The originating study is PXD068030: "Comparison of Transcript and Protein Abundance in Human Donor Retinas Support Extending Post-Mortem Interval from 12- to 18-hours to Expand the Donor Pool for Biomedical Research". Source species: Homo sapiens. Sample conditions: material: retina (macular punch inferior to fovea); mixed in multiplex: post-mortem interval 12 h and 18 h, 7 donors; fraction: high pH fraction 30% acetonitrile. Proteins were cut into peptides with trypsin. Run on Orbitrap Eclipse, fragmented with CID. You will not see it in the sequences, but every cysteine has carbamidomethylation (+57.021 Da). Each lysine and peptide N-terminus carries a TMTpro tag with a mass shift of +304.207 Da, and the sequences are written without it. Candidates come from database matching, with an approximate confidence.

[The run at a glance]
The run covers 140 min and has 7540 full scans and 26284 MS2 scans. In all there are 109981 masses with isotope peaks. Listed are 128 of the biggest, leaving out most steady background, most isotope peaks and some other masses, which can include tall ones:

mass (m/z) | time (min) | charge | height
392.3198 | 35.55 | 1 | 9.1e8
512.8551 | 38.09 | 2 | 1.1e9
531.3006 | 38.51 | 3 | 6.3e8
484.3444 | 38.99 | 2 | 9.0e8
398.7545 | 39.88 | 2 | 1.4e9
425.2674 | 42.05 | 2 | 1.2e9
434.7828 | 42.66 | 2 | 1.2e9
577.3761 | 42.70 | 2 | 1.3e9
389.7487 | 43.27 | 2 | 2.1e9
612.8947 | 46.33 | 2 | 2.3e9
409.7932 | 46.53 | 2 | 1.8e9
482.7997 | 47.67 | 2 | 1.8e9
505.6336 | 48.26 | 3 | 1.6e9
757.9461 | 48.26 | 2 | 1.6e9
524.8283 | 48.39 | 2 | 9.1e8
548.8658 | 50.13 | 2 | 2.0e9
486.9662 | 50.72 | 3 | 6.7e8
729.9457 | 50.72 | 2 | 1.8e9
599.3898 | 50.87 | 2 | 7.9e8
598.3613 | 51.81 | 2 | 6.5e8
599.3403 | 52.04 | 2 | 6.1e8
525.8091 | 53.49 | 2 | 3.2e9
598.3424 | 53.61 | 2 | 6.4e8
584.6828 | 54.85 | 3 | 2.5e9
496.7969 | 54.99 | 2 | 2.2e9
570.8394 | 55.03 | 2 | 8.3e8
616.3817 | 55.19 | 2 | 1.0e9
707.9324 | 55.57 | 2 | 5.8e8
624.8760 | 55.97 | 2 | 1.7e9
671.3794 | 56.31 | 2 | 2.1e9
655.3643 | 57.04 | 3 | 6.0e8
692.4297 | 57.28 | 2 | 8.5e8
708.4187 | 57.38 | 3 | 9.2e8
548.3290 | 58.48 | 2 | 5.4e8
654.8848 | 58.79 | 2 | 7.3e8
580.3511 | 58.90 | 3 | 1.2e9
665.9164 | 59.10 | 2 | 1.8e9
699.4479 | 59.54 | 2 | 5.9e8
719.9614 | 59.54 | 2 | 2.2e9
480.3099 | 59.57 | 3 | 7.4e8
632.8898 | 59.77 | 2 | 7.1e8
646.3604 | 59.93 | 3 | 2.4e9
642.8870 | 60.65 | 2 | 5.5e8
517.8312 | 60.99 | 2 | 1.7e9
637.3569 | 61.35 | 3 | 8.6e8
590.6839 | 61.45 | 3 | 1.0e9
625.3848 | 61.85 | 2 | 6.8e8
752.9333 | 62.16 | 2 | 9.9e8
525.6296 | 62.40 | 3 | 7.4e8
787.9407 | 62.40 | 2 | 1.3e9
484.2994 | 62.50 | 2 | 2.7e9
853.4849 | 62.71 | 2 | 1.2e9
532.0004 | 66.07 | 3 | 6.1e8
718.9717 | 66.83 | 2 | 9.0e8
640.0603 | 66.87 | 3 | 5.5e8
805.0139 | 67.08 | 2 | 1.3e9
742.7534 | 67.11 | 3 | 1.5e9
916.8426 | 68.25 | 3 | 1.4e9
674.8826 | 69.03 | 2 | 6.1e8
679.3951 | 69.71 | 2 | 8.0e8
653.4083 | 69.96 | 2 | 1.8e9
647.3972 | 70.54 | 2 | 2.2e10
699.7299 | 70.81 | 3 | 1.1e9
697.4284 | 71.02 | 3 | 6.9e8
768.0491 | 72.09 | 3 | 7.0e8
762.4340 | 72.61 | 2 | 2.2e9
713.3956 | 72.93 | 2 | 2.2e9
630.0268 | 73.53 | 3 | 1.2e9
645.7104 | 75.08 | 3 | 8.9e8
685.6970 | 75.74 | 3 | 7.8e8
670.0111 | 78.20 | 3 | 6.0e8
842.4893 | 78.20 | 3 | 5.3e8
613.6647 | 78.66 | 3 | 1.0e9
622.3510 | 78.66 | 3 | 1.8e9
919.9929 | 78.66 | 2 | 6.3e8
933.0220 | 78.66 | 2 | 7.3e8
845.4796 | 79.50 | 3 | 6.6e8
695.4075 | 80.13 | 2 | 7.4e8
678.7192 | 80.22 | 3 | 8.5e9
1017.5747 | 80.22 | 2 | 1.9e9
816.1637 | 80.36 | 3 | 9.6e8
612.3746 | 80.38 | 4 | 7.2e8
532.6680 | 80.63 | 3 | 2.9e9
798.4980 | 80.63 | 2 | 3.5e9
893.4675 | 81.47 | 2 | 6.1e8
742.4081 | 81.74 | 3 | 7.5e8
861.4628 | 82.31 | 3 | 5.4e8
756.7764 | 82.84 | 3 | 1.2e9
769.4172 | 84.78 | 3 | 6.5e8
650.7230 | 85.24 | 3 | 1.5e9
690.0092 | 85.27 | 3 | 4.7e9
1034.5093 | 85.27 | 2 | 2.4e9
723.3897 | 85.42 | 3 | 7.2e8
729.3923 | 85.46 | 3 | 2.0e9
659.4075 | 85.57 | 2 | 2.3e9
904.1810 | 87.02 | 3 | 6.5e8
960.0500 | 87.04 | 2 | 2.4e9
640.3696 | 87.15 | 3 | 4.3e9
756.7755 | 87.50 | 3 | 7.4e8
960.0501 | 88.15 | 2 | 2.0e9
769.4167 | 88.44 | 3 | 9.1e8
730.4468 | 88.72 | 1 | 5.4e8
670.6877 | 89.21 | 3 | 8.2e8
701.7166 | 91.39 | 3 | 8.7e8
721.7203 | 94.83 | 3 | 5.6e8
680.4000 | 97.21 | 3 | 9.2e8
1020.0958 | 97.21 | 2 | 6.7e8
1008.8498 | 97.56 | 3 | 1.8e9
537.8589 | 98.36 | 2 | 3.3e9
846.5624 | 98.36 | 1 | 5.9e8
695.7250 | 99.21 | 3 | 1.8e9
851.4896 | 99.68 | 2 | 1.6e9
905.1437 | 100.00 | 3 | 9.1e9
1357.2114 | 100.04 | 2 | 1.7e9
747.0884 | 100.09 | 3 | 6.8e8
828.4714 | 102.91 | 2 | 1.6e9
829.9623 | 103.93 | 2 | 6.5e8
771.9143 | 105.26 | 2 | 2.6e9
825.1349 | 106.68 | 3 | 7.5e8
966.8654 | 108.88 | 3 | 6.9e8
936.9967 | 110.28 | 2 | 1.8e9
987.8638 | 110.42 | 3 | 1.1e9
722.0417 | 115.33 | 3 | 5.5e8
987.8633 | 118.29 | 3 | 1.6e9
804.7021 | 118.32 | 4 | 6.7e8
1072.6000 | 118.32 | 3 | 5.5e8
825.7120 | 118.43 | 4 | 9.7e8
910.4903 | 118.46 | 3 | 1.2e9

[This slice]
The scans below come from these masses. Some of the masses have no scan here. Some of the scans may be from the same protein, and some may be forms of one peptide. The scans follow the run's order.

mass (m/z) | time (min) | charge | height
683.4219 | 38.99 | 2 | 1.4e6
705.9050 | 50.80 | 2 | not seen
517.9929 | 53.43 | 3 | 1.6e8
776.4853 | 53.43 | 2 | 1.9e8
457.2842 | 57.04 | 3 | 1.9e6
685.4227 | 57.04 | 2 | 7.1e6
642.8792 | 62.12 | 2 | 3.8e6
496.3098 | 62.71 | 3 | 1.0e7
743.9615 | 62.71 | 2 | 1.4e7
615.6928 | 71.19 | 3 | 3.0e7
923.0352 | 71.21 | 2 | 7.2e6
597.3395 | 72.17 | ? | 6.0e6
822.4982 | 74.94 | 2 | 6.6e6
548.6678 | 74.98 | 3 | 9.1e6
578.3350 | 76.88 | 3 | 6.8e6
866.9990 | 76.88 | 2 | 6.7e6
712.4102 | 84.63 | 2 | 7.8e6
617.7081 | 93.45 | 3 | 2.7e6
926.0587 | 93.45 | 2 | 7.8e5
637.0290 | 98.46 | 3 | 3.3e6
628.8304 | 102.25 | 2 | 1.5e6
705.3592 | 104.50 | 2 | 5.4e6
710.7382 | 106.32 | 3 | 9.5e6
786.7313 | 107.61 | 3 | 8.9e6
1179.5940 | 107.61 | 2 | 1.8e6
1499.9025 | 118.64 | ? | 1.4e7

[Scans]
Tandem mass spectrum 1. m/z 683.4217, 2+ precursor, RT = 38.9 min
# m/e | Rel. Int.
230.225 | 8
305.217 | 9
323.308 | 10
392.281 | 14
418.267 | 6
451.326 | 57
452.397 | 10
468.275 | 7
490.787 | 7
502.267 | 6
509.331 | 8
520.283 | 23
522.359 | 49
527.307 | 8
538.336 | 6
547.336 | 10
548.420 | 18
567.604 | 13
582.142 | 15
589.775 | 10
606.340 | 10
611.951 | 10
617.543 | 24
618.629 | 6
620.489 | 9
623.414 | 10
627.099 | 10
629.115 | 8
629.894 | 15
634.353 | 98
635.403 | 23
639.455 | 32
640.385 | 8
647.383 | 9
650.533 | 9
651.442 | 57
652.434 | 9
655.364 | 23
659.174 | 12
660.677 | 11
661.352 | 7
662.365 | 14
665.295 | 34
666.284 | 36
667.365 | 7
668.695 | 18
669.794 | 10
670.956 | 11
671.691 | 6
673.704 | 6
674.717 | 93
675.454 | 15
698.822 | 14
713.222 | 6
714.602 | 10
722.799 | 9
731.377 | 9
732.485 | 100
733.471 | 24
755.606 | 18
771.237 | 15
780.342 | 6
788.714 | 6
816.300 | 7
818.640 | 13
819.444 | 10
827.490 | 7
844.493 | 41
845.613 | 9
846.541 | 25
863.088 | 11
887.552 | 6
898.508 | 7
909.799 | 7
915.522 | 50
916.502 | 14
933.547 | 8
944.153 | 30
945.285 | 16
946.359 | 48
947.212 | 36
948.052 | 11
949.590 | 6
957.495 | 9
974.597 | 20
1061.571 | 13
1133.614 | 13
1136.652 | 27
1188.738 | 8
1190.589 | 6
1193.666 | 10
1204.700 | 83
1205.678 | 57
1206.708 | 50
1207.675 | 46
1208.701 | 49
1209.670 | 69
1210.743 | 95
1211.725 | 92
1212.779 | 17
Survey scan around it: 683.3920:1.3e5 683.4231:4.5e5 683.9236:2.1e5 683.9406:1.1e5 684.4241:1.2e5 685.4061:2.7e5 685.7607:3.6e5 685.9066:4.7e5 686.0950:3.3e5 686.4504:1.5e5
Matched peaks: 451.326 = y1 +K, 522.359 = y2 +A, 732.485 = y4 +PL, 846.541 = y5 +N, 974.597 = y6 +Q, 634.353 = b3 +SQN, 844.493 = b5 +PL, 915.522 = b6 +A, 898.508 = b6-NH3, 606.340 = a3, 305.217 = cleaved tag
Best candidate: SQNPLAK
Conf.: 0.99

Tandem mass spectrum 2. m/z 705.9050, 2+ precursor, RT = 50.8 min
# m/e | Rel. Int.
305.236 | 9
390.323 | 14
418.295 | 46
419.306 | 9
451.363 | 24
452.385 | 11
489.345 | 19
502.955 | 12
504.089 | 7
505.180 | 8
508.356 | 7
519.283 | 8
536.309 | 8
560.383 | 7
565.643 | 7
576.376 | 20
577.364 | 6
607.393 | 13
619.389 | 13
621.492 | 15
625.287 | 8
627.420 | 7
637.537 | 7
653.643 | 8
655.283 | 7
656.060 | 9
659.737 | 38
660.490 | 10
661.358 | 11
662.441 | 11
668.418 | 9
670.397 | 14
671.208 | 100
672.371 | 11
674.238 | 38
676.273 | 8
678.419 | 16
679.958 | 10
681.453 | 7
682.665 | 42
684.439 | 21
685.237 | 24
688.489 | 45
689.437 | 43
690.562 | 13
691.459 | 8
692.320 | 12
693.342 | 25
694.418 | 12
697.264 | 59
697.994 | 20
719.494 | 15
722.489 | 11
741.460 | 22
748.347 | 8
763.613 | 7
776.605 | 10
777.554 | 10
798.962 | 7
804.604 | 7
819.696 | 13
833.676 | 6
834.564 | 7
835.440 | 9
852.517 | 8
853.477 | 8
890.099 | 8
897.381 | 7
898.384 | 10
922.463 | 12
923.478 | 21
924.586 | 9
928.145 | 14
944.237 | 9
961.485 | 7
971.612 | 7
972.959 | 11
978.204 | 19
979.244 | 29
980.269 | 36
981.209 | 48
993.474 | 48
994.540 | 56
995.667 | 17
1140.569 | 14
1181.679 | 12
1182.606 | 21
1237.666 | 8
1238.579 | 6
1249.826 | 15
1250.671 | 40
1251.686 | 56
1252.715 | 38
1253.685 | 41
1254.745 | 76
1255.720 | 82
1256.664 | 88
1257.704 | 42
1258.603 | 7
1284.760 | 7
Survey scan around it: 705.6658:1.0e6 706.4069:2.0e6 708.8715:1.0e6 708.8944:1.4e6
Matched peaks: 835.440 = y7, 922.463 = y8 +S, 993.474 = y9 +A, 418.295 = b1 +L, 489.345 = b2 +A, 576.376 = b3 +S, 689.437 = b4 +I, 852.517 = b5 +Y, 419.306 = b1 13C
Best candidate: LASIYAAQNR
Conf.: 0.90

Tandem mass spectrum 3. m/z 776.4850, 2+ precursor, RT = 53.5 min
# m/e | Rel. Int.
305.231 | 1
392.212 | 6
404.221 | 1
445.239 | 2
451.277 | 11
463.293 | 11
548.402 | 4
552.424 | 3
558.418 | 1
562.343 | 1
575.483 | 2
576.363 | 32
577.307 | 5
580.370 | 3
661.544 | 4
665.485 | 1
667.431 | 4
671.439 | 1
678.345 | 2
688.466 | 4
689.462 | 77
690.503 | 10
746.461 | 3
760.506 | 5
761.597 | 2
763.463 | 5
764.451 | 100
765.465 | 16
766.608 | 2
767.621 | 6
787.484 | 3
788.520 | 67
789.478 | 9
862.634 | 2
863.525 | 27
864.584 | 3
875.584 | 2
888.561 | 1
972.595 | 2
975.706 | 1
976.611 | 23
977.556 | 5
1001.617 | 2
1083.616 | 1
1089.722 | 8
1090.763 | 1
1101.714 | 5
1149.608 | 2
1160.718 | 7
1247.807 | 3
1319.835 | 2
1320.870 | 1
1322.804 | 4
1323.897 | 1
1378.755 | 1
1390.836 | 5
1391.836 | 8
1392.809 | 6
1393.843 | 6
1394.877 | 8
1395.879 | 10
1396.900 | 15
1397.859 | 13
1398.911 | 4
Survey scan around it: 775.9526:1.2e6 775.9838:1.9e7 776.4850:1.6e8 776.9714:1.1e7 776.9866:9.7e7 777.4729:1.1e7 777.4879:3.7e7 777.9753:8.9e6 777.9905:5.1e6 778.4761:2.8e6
Matched peaks: 580.370 = y2 +EK, 764.451 = y4 +PS, 863.525 = y5 +V, 976.611 = y6 +L, 1089.722 = y7 +I, 1160.718 = y8 +A, 463.293 = b2 +SA, 576.363 = b3 +I, 689.462 = b4 +L, 788.520 = b5 +V, 972.595 = b7 +PS, 562.343 = y2-H2O, 746.461 = y4-H2O, 671.439 = b4-H2O, 1083.616 = b8-H2O, 765.465 = y4 13C
Best candidate: SAILVPSEK
Conf.: 0.99

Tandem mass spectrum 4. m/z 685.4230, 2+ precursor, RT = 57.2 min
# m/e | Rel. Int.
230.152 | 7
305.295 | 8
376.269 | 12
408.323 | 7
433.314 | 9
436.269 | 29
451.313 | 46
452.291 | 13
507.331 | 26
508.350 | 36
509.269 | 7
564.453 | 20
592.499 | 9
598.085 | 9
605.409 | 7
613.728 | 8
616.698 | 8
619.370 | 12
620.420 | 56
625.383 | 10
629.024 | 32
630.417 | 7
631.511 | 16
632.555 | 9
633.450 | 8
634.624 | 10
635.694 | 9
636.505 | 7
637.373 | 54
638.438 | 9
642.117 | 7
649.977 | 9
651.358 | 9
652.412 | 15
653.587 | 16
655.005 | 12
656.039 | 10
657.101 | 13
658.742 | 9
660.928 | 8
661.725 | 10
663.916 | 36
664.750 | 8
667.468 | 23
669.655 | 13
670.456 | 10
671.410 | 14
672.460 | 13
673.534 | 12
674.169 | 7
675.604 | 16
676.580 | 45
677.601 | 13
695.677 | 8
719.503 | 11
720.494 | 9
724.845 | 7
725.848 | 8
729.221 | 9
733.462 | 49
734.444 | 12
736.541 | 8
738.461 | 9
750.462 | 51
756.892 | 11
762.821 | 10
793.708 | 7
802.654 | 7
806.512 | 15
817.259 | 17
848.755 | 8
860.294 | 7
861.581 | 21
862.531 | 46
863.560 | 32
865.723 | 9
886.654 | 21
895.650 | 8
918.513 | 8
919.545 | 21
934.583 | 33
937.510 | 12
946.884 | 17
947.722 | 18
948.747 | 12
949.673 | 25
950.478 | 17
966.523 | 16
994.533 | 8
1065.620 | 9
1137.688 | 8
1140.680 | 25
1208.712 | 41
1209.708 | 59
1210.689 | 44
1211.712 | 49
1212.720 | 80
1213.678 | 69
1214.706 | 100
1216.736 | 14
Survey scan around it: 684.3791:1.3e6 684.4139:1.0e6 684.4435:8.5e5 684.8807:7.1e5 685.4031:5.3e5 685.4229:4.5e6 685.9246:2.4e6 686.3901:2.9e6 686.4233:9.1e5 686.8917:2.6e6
Matched peaks: 451.313 = y1 +K, 508.350 = y2 +G, 637.373 = y3 +E, 750.462 = y4 +I, 863.560 = y5 +I, 934.583 = y6 +A, 436.269 = b1 +M, 733.462 = b4 +AII, 862.531 = b5 +E, 919.545 = b6 +G, 433.314 = y1-H2O, 619.370 = y3-H2O
Best candidate: MAIIEGK
Conf.: 0.99

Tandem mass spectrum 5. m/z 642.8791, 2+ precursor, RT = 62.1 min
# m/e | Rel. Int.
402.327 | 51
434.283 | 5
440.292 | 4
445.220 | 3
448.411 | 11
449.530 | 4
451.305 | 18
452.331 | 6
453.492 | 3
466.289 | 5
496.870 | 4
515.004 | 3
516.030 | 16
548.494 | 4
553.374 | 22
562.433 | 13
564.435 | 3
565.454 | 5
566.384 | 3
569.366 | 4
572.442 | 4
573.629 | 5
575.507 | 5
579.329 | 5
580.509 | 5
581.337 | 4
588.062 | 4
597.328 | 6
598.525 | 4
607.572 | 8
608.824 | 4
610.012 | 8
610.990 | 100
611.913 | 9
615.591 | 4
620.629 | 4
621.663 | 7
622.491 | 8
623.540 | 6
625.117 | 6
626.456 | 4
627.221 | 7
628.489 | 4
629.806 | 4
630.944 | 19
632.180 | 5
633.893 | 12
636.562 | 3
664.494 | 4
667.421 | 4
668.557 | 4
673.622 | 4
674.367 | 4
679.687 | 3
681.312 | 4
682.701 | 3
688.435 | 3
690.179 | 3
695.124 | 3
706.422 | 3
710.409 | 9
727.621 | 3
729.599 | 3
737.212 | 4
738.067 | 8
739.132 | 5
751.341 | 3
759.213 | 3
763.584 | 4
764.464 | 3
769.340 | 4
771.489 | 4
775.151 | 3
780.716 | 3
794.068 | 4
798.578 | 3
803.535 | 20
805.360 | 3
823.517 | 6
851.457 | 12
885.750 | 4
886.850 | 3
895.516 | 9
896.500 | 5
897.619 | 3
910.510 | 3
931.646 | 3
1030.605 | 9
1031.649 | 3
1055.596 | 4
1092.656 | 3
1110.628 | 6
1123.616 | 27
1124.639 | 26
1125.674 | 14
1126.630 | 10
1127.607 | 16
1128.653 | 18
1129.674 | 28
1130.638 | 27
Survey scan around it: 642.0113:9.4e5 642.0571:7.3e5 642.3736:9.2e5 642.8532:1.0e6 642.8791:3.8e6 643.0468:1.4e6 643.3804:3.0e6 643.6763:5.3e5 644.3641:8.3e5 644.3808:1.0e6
Matched peaks: 688.435 = y6, 597.328 = b2 +EY, 710.409 = b3 +I, 823.517 = b4 +L, 910.510 = b5 +S, 1110.628 = b7 +SL, 579.329 = b2-H2O, 1092.656 = b7-H2O, 633.893 = precursor-H2O++
Best candidate: EYILSSLR
Conf.: 0.70

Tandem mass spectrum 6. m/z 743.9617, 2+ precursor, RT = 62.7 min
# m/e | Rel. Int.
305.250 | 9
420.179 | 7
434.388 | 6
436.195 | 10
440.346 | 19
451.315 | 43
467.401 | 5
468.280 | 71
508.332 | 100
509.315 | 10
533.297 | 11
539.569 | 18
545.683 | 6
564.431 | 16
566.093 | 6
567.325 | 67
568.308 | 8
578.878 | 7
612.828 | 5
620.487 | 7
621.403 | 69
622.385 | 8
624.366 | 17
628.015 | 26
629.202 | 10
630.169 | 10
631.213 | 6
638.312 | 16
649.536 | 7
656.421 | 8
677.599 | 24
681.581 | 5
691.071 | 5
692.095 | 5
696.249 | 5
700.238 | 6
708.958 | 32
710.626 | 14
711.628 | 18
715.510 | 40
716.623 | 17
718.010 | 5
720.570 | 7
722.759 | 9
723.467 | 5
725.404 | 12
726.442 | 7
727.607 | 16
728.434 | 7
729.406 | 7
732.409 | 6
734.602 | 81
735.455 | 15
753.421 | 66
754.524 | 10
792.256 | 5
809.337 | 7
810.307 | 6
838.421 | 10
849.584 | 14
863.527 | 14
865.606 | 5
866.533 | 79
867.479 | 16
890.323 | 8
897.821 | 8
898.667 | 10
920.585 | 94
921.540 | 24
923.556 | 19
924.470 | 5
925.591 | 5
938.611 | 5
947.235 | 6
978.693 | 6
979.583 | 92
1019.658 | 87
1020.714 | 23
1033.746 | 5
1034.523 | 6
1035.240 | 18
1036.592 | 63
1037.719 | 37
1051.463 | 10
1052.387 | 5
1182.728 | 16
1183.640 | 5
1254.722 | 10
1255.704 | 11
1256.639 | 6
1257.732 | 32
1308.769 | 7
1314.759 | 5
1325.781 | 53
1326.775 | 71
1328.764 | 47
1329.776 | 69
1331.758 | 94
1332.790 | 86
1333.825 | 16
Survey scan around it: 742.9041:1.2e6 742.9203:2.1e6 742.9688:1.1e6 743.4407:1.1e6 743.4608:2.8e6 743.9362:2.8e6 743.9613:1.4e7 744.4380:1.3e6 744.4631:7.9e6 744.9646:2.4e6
Matched peaks: 451.315 = y1 +K, 508.332 = y2 +G, 621.403 = y3 +I, 863.527 = y5 +EI, 920.585 = y6 +G, 1019.658 = y7 +V, 468.280 = b1 +Y, 567.325 = b2 +V, 624.366 = b3 +G, 753.421 = b4 +E, 979.583 = b6 +II, 1036.592 = b7 +G, 725.404 = a4, 735.455 = precursor-NH3++
Best candidate: YVGEIIGK
Conf.: 0.99

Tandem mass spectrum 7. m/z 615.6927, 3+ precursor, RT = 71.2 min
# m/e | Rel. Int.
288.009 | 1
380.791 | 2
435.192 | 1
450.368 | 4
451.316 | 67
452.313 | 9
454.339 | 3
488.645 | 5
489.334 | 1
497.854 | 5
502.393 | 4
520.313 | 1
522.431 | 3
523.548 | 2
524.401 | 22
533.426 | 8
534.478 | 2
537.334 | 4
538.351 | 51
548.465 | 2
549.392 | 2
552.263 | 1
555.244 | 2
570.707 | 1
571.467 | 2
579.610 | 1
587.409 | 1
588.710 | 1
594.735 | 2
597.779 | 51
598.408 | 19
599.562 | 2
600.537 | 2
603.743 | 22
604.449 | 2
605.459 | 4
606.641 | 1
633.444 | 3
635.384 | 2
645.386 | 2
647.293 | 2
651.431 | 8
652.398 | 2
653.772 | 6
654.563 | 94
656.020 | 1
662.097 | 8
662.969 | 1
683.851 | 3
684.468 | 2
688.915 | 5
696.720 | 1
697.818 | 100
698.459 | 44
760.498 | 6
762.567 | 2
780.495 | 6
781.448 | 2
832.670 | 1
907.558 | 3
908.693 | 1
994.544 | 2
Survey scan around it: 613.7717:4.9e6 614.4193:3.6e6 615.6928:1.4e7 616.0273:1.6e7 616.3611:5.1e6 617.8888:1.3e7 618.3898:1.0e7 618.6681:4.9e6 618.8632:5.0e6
Matched peaks: 451.316 = y1 +K, 538.351 = y2 +S, 651.431 = y3 +L, 635.384 = y9++, 994.544 = b7, 435.192 = int(FSAE), 452.313 = y1 13C
Best candidate: SPSAIFSAELSK
Conf.: 0.98

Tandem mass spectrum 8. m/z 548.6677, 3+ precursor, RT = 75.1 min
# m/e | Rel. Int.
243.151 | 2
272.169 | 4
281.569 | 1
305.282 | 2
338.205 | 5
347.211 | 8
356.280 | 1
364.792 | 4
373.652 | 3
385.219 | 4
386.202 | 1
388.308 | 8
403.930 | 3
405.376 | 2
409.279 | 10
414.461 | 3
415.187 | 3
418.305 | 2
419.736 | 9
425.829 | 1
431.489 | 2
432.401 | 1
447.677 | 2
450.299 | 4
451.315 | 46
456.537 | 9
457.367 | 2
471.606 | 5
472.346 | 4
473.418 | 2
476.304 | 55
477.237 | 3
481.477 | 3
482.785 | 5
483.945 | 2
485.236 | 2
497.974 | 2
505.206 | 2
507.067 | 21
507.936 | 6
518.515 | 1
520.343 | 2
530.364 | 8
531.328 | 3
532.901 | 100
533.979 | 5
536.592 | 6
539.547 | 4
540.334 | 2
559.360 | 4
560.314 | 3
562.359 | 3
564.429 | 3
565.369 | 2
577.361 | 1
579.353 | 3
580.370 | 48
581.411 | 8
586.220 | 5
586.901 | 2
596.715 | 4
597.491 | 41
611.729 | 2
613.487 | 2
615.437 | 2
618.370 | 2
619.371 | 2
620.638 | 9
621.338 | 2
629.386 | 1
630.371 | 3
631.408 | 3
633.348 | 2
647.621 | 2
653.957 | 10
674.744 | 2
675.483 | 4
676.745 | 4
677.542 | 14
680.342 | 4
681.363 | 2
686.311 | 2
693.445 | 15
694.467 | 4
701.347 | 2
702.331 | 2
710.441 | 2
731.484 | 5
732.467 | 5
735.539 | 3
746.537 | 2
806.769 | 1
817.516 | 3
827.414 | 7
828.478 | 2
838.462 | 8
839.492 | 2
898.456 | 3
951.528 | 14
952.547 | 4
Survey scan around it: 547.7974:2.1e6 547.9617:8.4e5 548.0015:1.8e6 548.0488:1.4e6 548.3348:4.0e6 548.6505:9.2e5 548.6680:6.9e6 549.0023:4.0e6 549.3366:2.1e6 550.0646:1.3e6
Matched peaks: 451.315 = y1 +K, 580.370 = y2 +E, 693.445 = y3 +L, 418.305 = b1 +I, 838.462 = b4 +EQY, 951.528 = b5 +L, 562.359 = y2-H2O, 952.547 = y5-NH3, 476.304 = y5-H2O++, 540.334 = y6-H2O++
Best candidate: IEQYLLEK
Conf.: 0.99

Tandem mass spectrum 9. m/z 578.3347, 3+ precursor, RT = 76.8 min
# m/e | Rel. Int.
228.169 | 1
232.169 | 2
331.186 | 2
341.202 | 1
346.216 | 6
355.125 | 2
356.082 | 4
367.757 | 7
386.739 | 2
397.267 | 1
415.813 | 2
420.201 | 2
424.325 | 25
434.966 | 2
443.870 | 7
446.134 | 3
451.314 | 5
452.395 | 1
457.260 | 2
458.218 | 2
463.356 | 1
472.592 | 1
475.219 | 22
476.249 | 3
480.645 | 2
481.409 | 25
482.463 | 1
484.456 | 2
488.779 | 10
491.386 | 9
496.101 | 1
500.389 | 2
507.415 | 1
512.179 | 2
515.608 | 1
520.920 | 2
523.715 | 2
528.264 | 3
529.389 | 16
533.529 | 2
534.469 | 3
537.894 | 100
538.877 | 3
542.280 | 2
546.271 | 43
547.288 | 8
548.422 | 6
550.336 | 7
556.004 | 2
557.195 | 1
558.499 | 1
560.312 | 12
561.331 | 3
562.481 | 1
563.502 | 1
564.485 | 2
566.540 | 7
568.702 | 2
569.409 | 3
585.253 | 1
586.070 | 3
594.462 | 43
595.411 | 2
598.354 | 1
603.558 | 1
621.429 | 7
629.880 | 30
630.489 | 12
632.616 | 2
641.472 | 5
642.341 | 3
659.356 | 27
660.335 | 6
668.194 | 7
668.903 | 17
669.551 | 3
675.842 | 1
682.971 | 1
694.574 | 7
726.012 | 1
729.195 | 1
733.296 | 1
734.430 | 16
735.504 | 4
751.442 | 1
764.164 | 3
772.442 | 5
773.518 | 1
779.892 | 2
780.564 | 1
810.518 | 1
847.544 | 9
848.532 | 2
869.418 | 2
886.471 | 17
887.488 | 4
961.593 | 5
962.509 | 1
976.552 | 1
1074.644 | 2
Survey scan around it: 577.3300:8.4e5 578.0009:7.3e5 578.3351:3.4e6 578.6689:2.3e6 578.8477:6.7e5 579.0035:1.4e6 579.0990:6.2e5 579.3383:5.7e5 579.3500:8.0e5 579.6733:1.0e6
Matched peaks: 475.219 = y4, 546.271 = y5 +A, 659.356 = y6 +L, 772.442 = y7 +L, 386.739 = y7++, 886.471 = y8 +N, 734.430 = b4, 847.544 = b5 +I, 961.593 = b6 +N, 1074.644 = b7 +L, 458.218 = y4-NH3, 528.264 = y5-H2O, 642.341 = y6-NH3, 869.418 = y8-NH3, 887.488 = y8 13C
Best candidate: TTNLINLLAENGR
Conf.: 0.99

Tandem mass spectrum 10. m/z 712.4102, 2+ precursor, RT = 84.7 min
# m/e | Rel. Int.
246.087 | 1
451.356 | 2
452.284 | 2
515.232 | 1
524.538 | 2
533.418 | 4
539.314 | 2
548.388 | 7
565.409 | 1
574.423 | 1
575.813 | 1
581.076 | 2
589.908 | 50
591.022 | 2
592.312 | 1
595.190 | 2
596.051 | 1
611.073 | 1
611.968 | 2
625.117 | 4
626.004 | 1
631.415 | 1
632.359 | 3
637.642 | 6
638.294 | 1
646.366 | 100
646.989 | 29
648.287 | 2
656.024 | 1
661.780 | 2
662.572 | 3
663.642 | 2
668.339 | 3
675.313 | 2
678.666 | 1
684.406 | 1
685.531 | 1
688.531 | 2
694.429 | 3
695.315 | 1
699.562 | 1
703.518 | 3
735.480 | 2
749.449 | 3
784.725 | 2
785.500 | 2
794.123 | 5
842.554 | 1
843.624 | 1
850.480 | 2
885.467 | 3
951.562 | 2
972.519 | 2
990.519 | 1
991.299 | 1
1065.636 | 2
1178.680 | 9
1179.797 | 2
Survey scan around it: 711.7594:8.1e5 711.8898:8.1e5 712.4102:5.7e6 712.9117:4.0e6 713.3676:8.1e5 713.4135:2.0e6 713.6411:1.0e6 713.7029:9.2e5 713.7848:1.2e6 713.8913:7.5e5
Matched peaks: 972.519 = y9, 452.284 = b1 +F, 539.314 = b2 +S, 749.449 = b4 +PL, 850.480 = b5 +T, 951.562 = b6 +T, 1178.680 = b8 +NL
Best candidate: FSPLTTNLIN
Conf.: 0.90

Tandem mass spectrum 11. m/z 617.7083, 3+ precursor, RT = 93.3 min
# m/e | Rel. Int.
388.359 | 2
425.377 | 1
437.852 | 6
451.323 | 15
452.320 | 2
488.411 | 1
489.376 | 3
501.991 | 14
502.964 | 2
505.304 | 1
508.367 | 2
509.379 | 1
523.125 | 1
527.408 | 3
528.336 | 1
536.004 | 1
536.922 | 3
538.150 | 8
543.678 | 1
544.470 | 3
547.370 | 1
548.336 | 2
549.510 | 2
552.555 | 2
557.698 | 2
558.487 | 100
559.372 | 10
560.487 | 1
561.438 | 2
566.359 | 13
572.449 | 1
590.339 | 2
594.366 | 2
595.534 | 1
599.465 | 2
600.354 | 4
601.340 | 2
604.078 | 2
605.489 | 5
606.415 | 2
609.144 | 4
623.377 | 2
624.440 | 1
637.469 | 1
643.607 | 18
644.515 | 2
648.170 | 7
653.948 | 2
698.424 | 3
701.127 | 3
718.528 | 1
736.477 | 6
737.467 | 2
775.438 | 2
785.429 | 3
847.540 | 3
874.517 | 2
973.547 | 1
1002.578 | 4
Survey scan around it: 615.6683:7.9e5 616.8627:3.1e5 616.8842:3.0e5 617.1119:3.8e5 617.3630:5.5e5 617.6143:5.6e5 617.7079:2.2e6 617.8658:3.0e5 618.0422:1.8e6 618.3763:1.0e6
Matched peaks: 451.323 = y1 +K, 566.359 = y2 +D, 623.377 = y3 +G, 736.477 = y4 +L, 775.438 = b4, 874.517 = b5 +V, 1002.578 = b6 +Q, 548.336 = y2-H2O, 452.320 = y1 13C
Best candidate: LEEVVQILGDK
Conf.: 0.99

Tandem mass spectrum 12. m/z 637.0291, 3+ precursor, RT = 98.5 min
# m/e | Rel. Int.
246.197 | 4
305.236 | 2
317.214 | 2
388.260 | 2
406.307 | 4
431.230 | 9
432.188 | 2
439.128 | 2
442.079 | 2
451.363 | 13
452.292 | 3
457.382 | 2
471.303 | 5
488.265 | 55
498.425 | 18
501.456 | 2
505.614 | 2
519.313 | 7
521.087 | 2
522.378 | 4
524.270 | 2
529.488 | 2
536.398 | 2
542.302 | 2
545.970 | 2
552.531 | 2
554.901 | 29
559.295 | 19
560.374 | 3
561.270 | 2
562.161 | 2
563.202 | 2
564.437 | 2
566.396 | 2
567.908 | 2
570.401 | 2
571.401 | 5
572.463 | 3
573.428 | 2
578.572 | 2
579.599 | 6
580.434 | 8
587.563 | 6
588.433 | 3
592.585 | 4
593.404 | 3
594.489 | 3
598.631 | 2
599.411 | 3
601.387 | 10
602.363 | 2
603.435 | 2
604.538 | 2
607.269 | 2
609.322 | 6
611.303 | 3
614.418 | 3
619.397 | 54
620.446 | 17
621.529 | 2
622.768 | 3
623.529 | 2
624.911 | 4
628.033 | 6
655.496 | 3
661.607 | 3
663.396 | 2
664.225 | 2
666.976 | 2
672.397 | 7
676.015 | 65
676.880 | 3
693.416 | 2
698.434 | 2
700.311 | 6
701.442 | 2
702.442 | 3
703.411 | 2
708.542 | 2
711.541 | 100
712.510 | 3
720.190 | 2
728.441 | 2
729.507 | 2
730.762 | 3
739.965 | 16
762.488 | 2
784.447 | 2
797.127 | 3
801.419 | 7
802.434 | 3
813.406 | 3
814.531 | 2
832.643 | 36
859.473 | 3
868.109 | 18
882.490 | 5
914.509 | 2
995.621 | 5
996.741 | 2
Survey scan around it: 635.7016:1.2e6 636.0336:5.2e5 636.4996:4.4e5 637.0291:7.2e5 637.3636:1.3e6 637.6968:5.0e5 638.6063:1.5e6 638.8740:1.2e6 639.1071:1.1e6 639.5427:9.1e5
Matched peaks: 431.230 = y4, 488.265 = y5 +G, 559.295 = y6 +A, 801.419 = y8 +EL, 914.509 = y9 +L, 882.490 = b5, 802.434 = y8 13C
Best candidate: YLTAEILELAGNAAR
Conf.: 0.80

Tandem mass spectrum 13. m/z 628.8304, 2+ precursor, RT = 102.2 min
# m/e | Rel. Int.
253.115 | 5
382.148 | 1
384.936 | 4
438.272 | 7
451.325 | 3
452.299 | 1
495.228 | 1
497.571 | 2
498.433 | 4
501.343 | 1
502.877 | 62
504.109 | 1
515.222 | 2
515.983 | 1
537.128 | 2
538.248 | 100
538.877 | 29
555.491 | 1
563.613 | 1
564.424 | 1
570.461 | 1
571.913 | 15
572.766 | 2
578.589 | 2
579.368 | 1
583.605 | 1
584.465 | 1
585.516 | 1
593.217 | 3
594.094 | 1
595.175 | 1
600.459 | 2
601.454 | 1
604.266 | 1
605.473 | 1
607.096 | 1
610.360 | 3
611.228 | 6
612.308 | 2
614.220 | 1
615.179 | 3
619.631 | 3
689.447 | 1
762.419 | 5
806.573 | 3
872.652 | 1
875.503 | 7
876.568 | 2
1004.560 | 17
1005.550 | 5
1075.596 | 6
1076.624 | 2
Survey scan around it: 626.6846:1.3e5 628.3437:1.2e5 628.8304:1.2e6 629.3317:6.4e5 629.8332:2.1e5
Matched peaks: 253.115 = y2 +AY, 382.148 = y3 +E, 495.228 = y4 +L, 452.299 = b1 +F, 762.419 = b3 +YF, 875.503 = b4 +L, 1004.560 = b5 +E, 1075.596 = b6 +A, 1005.550 = b5 13C
Best candidate: FYFLEAY
Conf.: 0.85

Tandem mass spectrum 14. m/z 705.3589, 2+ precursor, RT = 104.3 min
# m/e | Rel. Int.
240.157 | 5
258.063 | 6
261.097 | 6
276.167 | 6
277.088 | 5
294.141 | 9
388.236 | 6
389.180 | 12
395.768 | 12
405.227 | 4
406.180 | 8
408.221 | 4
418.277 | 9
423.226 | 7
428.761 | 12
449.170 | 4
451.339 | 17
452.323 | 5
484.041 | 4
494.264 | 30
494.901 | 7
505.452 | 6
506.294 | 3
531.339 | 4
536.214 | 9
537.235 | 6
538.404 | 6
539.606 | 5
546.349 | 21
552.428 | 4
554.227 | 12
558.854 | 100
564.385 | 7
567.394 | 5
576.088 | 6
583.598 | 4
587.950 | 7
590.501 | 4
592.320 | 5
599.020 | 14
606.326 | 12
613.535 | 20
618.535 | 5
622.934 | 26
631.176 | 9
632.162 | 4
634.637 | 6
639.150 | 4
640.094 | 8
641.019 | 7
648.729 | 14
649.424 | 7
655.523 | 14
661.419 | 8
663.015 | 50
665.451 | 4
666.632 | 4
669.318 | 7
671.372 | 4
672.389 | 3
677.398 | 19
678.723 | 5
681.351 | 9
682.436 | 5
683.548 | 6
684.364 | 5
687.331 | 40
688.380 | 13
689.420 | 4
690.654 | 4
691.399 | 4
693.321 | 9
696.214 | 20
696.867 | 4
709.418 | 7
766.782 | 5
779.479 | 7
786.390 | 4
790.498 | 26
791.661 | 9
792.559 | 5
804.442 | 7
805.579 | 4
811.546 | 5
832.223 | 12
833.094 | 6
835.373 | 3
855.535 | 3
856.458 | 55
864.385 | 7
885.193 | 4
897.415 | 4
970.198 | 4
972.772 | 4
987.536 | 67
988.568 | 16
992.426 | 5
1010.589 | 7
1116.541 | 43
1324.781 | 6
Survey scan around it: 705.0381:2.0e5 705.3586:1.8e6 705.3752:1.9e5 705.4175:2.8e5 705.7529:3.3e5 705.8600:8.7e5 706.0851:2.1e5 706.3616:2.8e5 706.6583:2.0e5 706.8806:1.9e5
Matched peaks: 294.141 = y2 +QF, 554.227 = y4 +ME, 864.385 = y6 +YF, 992.426 = y7 +Q, 546.349 = b2 +LQ, 709.418 = b3 +Y, 856.458 = b4 +F, 987.536 = b5 +M, 1116.541 = b6 +E, 536.214 = y4-H2O, 691.399 = b3-H2O, 696.867 = precursor-NH3++
Best candidate: LQYFMEQF
Conf.: 0.99

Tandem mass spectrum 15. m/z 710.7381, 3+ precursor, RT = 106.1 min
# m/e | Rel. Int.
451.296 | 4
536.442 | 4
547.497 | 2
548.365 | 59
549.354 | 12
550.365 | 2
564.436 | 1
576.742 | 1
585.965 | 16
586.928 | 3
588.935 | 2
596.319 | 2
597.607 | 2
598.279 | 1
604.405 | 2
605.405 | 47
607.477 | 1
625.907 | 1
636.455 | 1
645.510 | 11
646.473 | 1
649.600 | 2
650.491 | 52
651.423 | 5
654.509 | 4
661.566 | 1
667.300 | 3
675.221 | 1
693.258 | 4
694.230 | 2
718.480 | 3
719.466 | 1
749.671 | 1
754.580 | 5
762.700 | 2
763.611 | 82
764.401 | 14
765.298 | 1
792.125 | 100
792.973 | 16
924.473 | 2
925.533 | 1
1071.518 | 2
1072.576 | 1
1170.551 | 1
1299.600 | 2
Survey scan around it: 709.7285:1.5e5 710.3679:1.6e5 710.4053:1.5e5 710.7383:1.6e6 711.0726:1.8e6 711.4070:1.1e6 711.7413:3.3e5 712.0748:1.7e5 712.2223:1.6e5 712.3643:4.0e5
Matched peaks: 548.365 = y2 +PK, 605.405 = y3 +G, 718.480 = y4 +I, 924.473 = b5, 1071.518 = b6 +F, 1170.551 = b7 +V, 1299.600 = b8 +E
Best candidate: VDFEEFVELIGPK
Conf.: 0.99

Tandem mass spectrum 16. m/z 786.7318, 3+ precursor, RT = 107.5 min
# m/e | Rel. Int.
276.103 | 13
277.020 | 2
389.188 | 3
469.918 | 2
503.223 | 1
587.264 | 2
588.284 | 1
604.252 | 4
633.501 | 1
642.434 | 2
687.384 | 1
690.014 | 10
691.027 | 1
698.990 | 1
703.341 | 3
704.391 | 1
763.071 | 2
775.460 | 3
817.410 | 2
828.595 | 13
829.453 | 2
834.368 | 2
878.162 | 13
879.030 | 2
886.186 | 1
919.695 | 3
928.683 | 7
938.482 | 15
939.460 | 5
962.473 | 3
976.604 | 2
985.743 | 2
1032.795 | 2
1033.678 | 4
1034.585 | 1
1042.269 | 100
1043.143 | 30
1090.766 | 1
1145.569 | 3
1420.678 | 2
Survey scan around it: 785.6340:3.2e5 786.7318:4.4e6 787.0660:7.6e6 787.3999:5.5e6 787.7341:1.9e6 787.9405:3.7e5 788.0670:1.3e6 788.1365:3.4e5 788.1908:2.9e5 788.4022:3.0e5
Matched peaks: 276.103 = y2 +PC, 389.188 = y3 +L, 503.223 = y4 +N, 604.252 = y5 +T, 703.341 = y6 +V, 834.368 = y7 +M, 962.473 = y8 +Q, 1420.678 = y12, 704.391 = b4, 938.482 = b6 +AY, 587.264 = y5-NH3, 687.384 = b4-NH3
Best candidate: LGDNAYPFTLQMVTNLPC
Conf.: 0.99

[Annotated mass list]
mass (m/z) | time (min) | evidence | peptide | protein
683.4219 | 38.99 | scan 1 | SQNPLAK | PDE6B (or a close relative)
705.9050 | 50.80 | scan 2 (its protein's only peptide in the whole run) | LASIYAAQNR | TTC19 (rests on one peptide)
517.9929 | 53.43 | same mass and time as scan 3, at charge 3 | SAILVPSEK | MAP2
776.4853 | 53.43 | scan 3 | SAILVPSEK | MAP2
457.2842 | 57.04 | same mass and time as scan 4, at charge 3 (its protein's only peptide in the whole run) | MAIIEGK | FLT1 (rests on one peptide)
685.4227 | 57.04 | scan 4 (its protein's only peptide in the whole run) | MAIIEGK | FLT1 (rests on one peptide)
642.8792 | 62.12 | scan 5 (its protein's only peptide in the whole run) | EYILSSLR (uncertain) | SLC17A5, if the peptide is right (rests on one peptide)
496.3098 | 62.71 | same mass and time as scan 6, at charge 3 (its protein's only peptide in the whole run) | YVGEIIGK | ATP5MG (rests on one peptide)
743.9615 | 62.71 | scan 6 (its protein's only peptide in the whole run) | YVGEIIGK | ATP5MG (rests on one peptide)
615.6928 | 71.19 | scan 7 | SPSAIFSAELSK | RTN4
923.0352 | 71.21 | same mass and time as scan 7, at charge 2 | SPSAIFSAELSK | RTN4
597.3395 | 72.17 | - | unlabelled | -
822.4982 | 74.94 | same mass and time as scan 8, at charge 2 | IEQYLLEK | MYO7A
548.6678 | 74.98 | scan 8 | IEQYLLEK | MYO7A
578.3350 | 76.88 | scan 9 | TTNLINLLAENGR | ATP5PO
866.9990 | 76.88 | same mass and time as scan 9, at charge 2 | TTNLINLLAENGR | ATP5PO
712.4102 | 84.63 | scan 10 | FSPLTTNLIN | ATP5PO
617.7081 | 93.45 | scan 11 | LEEVVQILGDK | ITPA
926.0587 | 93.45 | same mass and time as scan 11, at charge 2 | LEEVVQILGDK | ITPA
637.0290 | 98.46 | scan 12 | YLTAEILELAGNAAR (uncertain) | MACROH2A1 (or a close relative), if the peptide is right
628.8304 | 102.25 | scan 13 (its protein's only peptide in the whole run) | FYFLEAY | DNMT1 (rests on one peptide)
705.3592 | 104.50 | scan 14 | LQYFMEQF | PRKDC
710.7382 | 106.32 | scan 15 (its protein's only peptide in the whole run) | VDFEEFVELIGPK | CABP4 (rests on one peptide)
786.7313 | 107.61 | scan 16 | LGDNAYPFTLQMVTNLPC | ARR3
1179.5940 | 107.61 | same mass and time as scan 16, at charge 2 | LGDNAYPFTLQMVTNLPC | ARR3
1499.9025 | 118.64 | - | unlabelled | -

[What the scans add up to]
- Scans 9 and 10: 2 peptides of ATP synthase peripheral stalk subunit OSCP, mitochondrial (ATP5PO, P48047). These scans cover residues 101-117 of its 213 residues.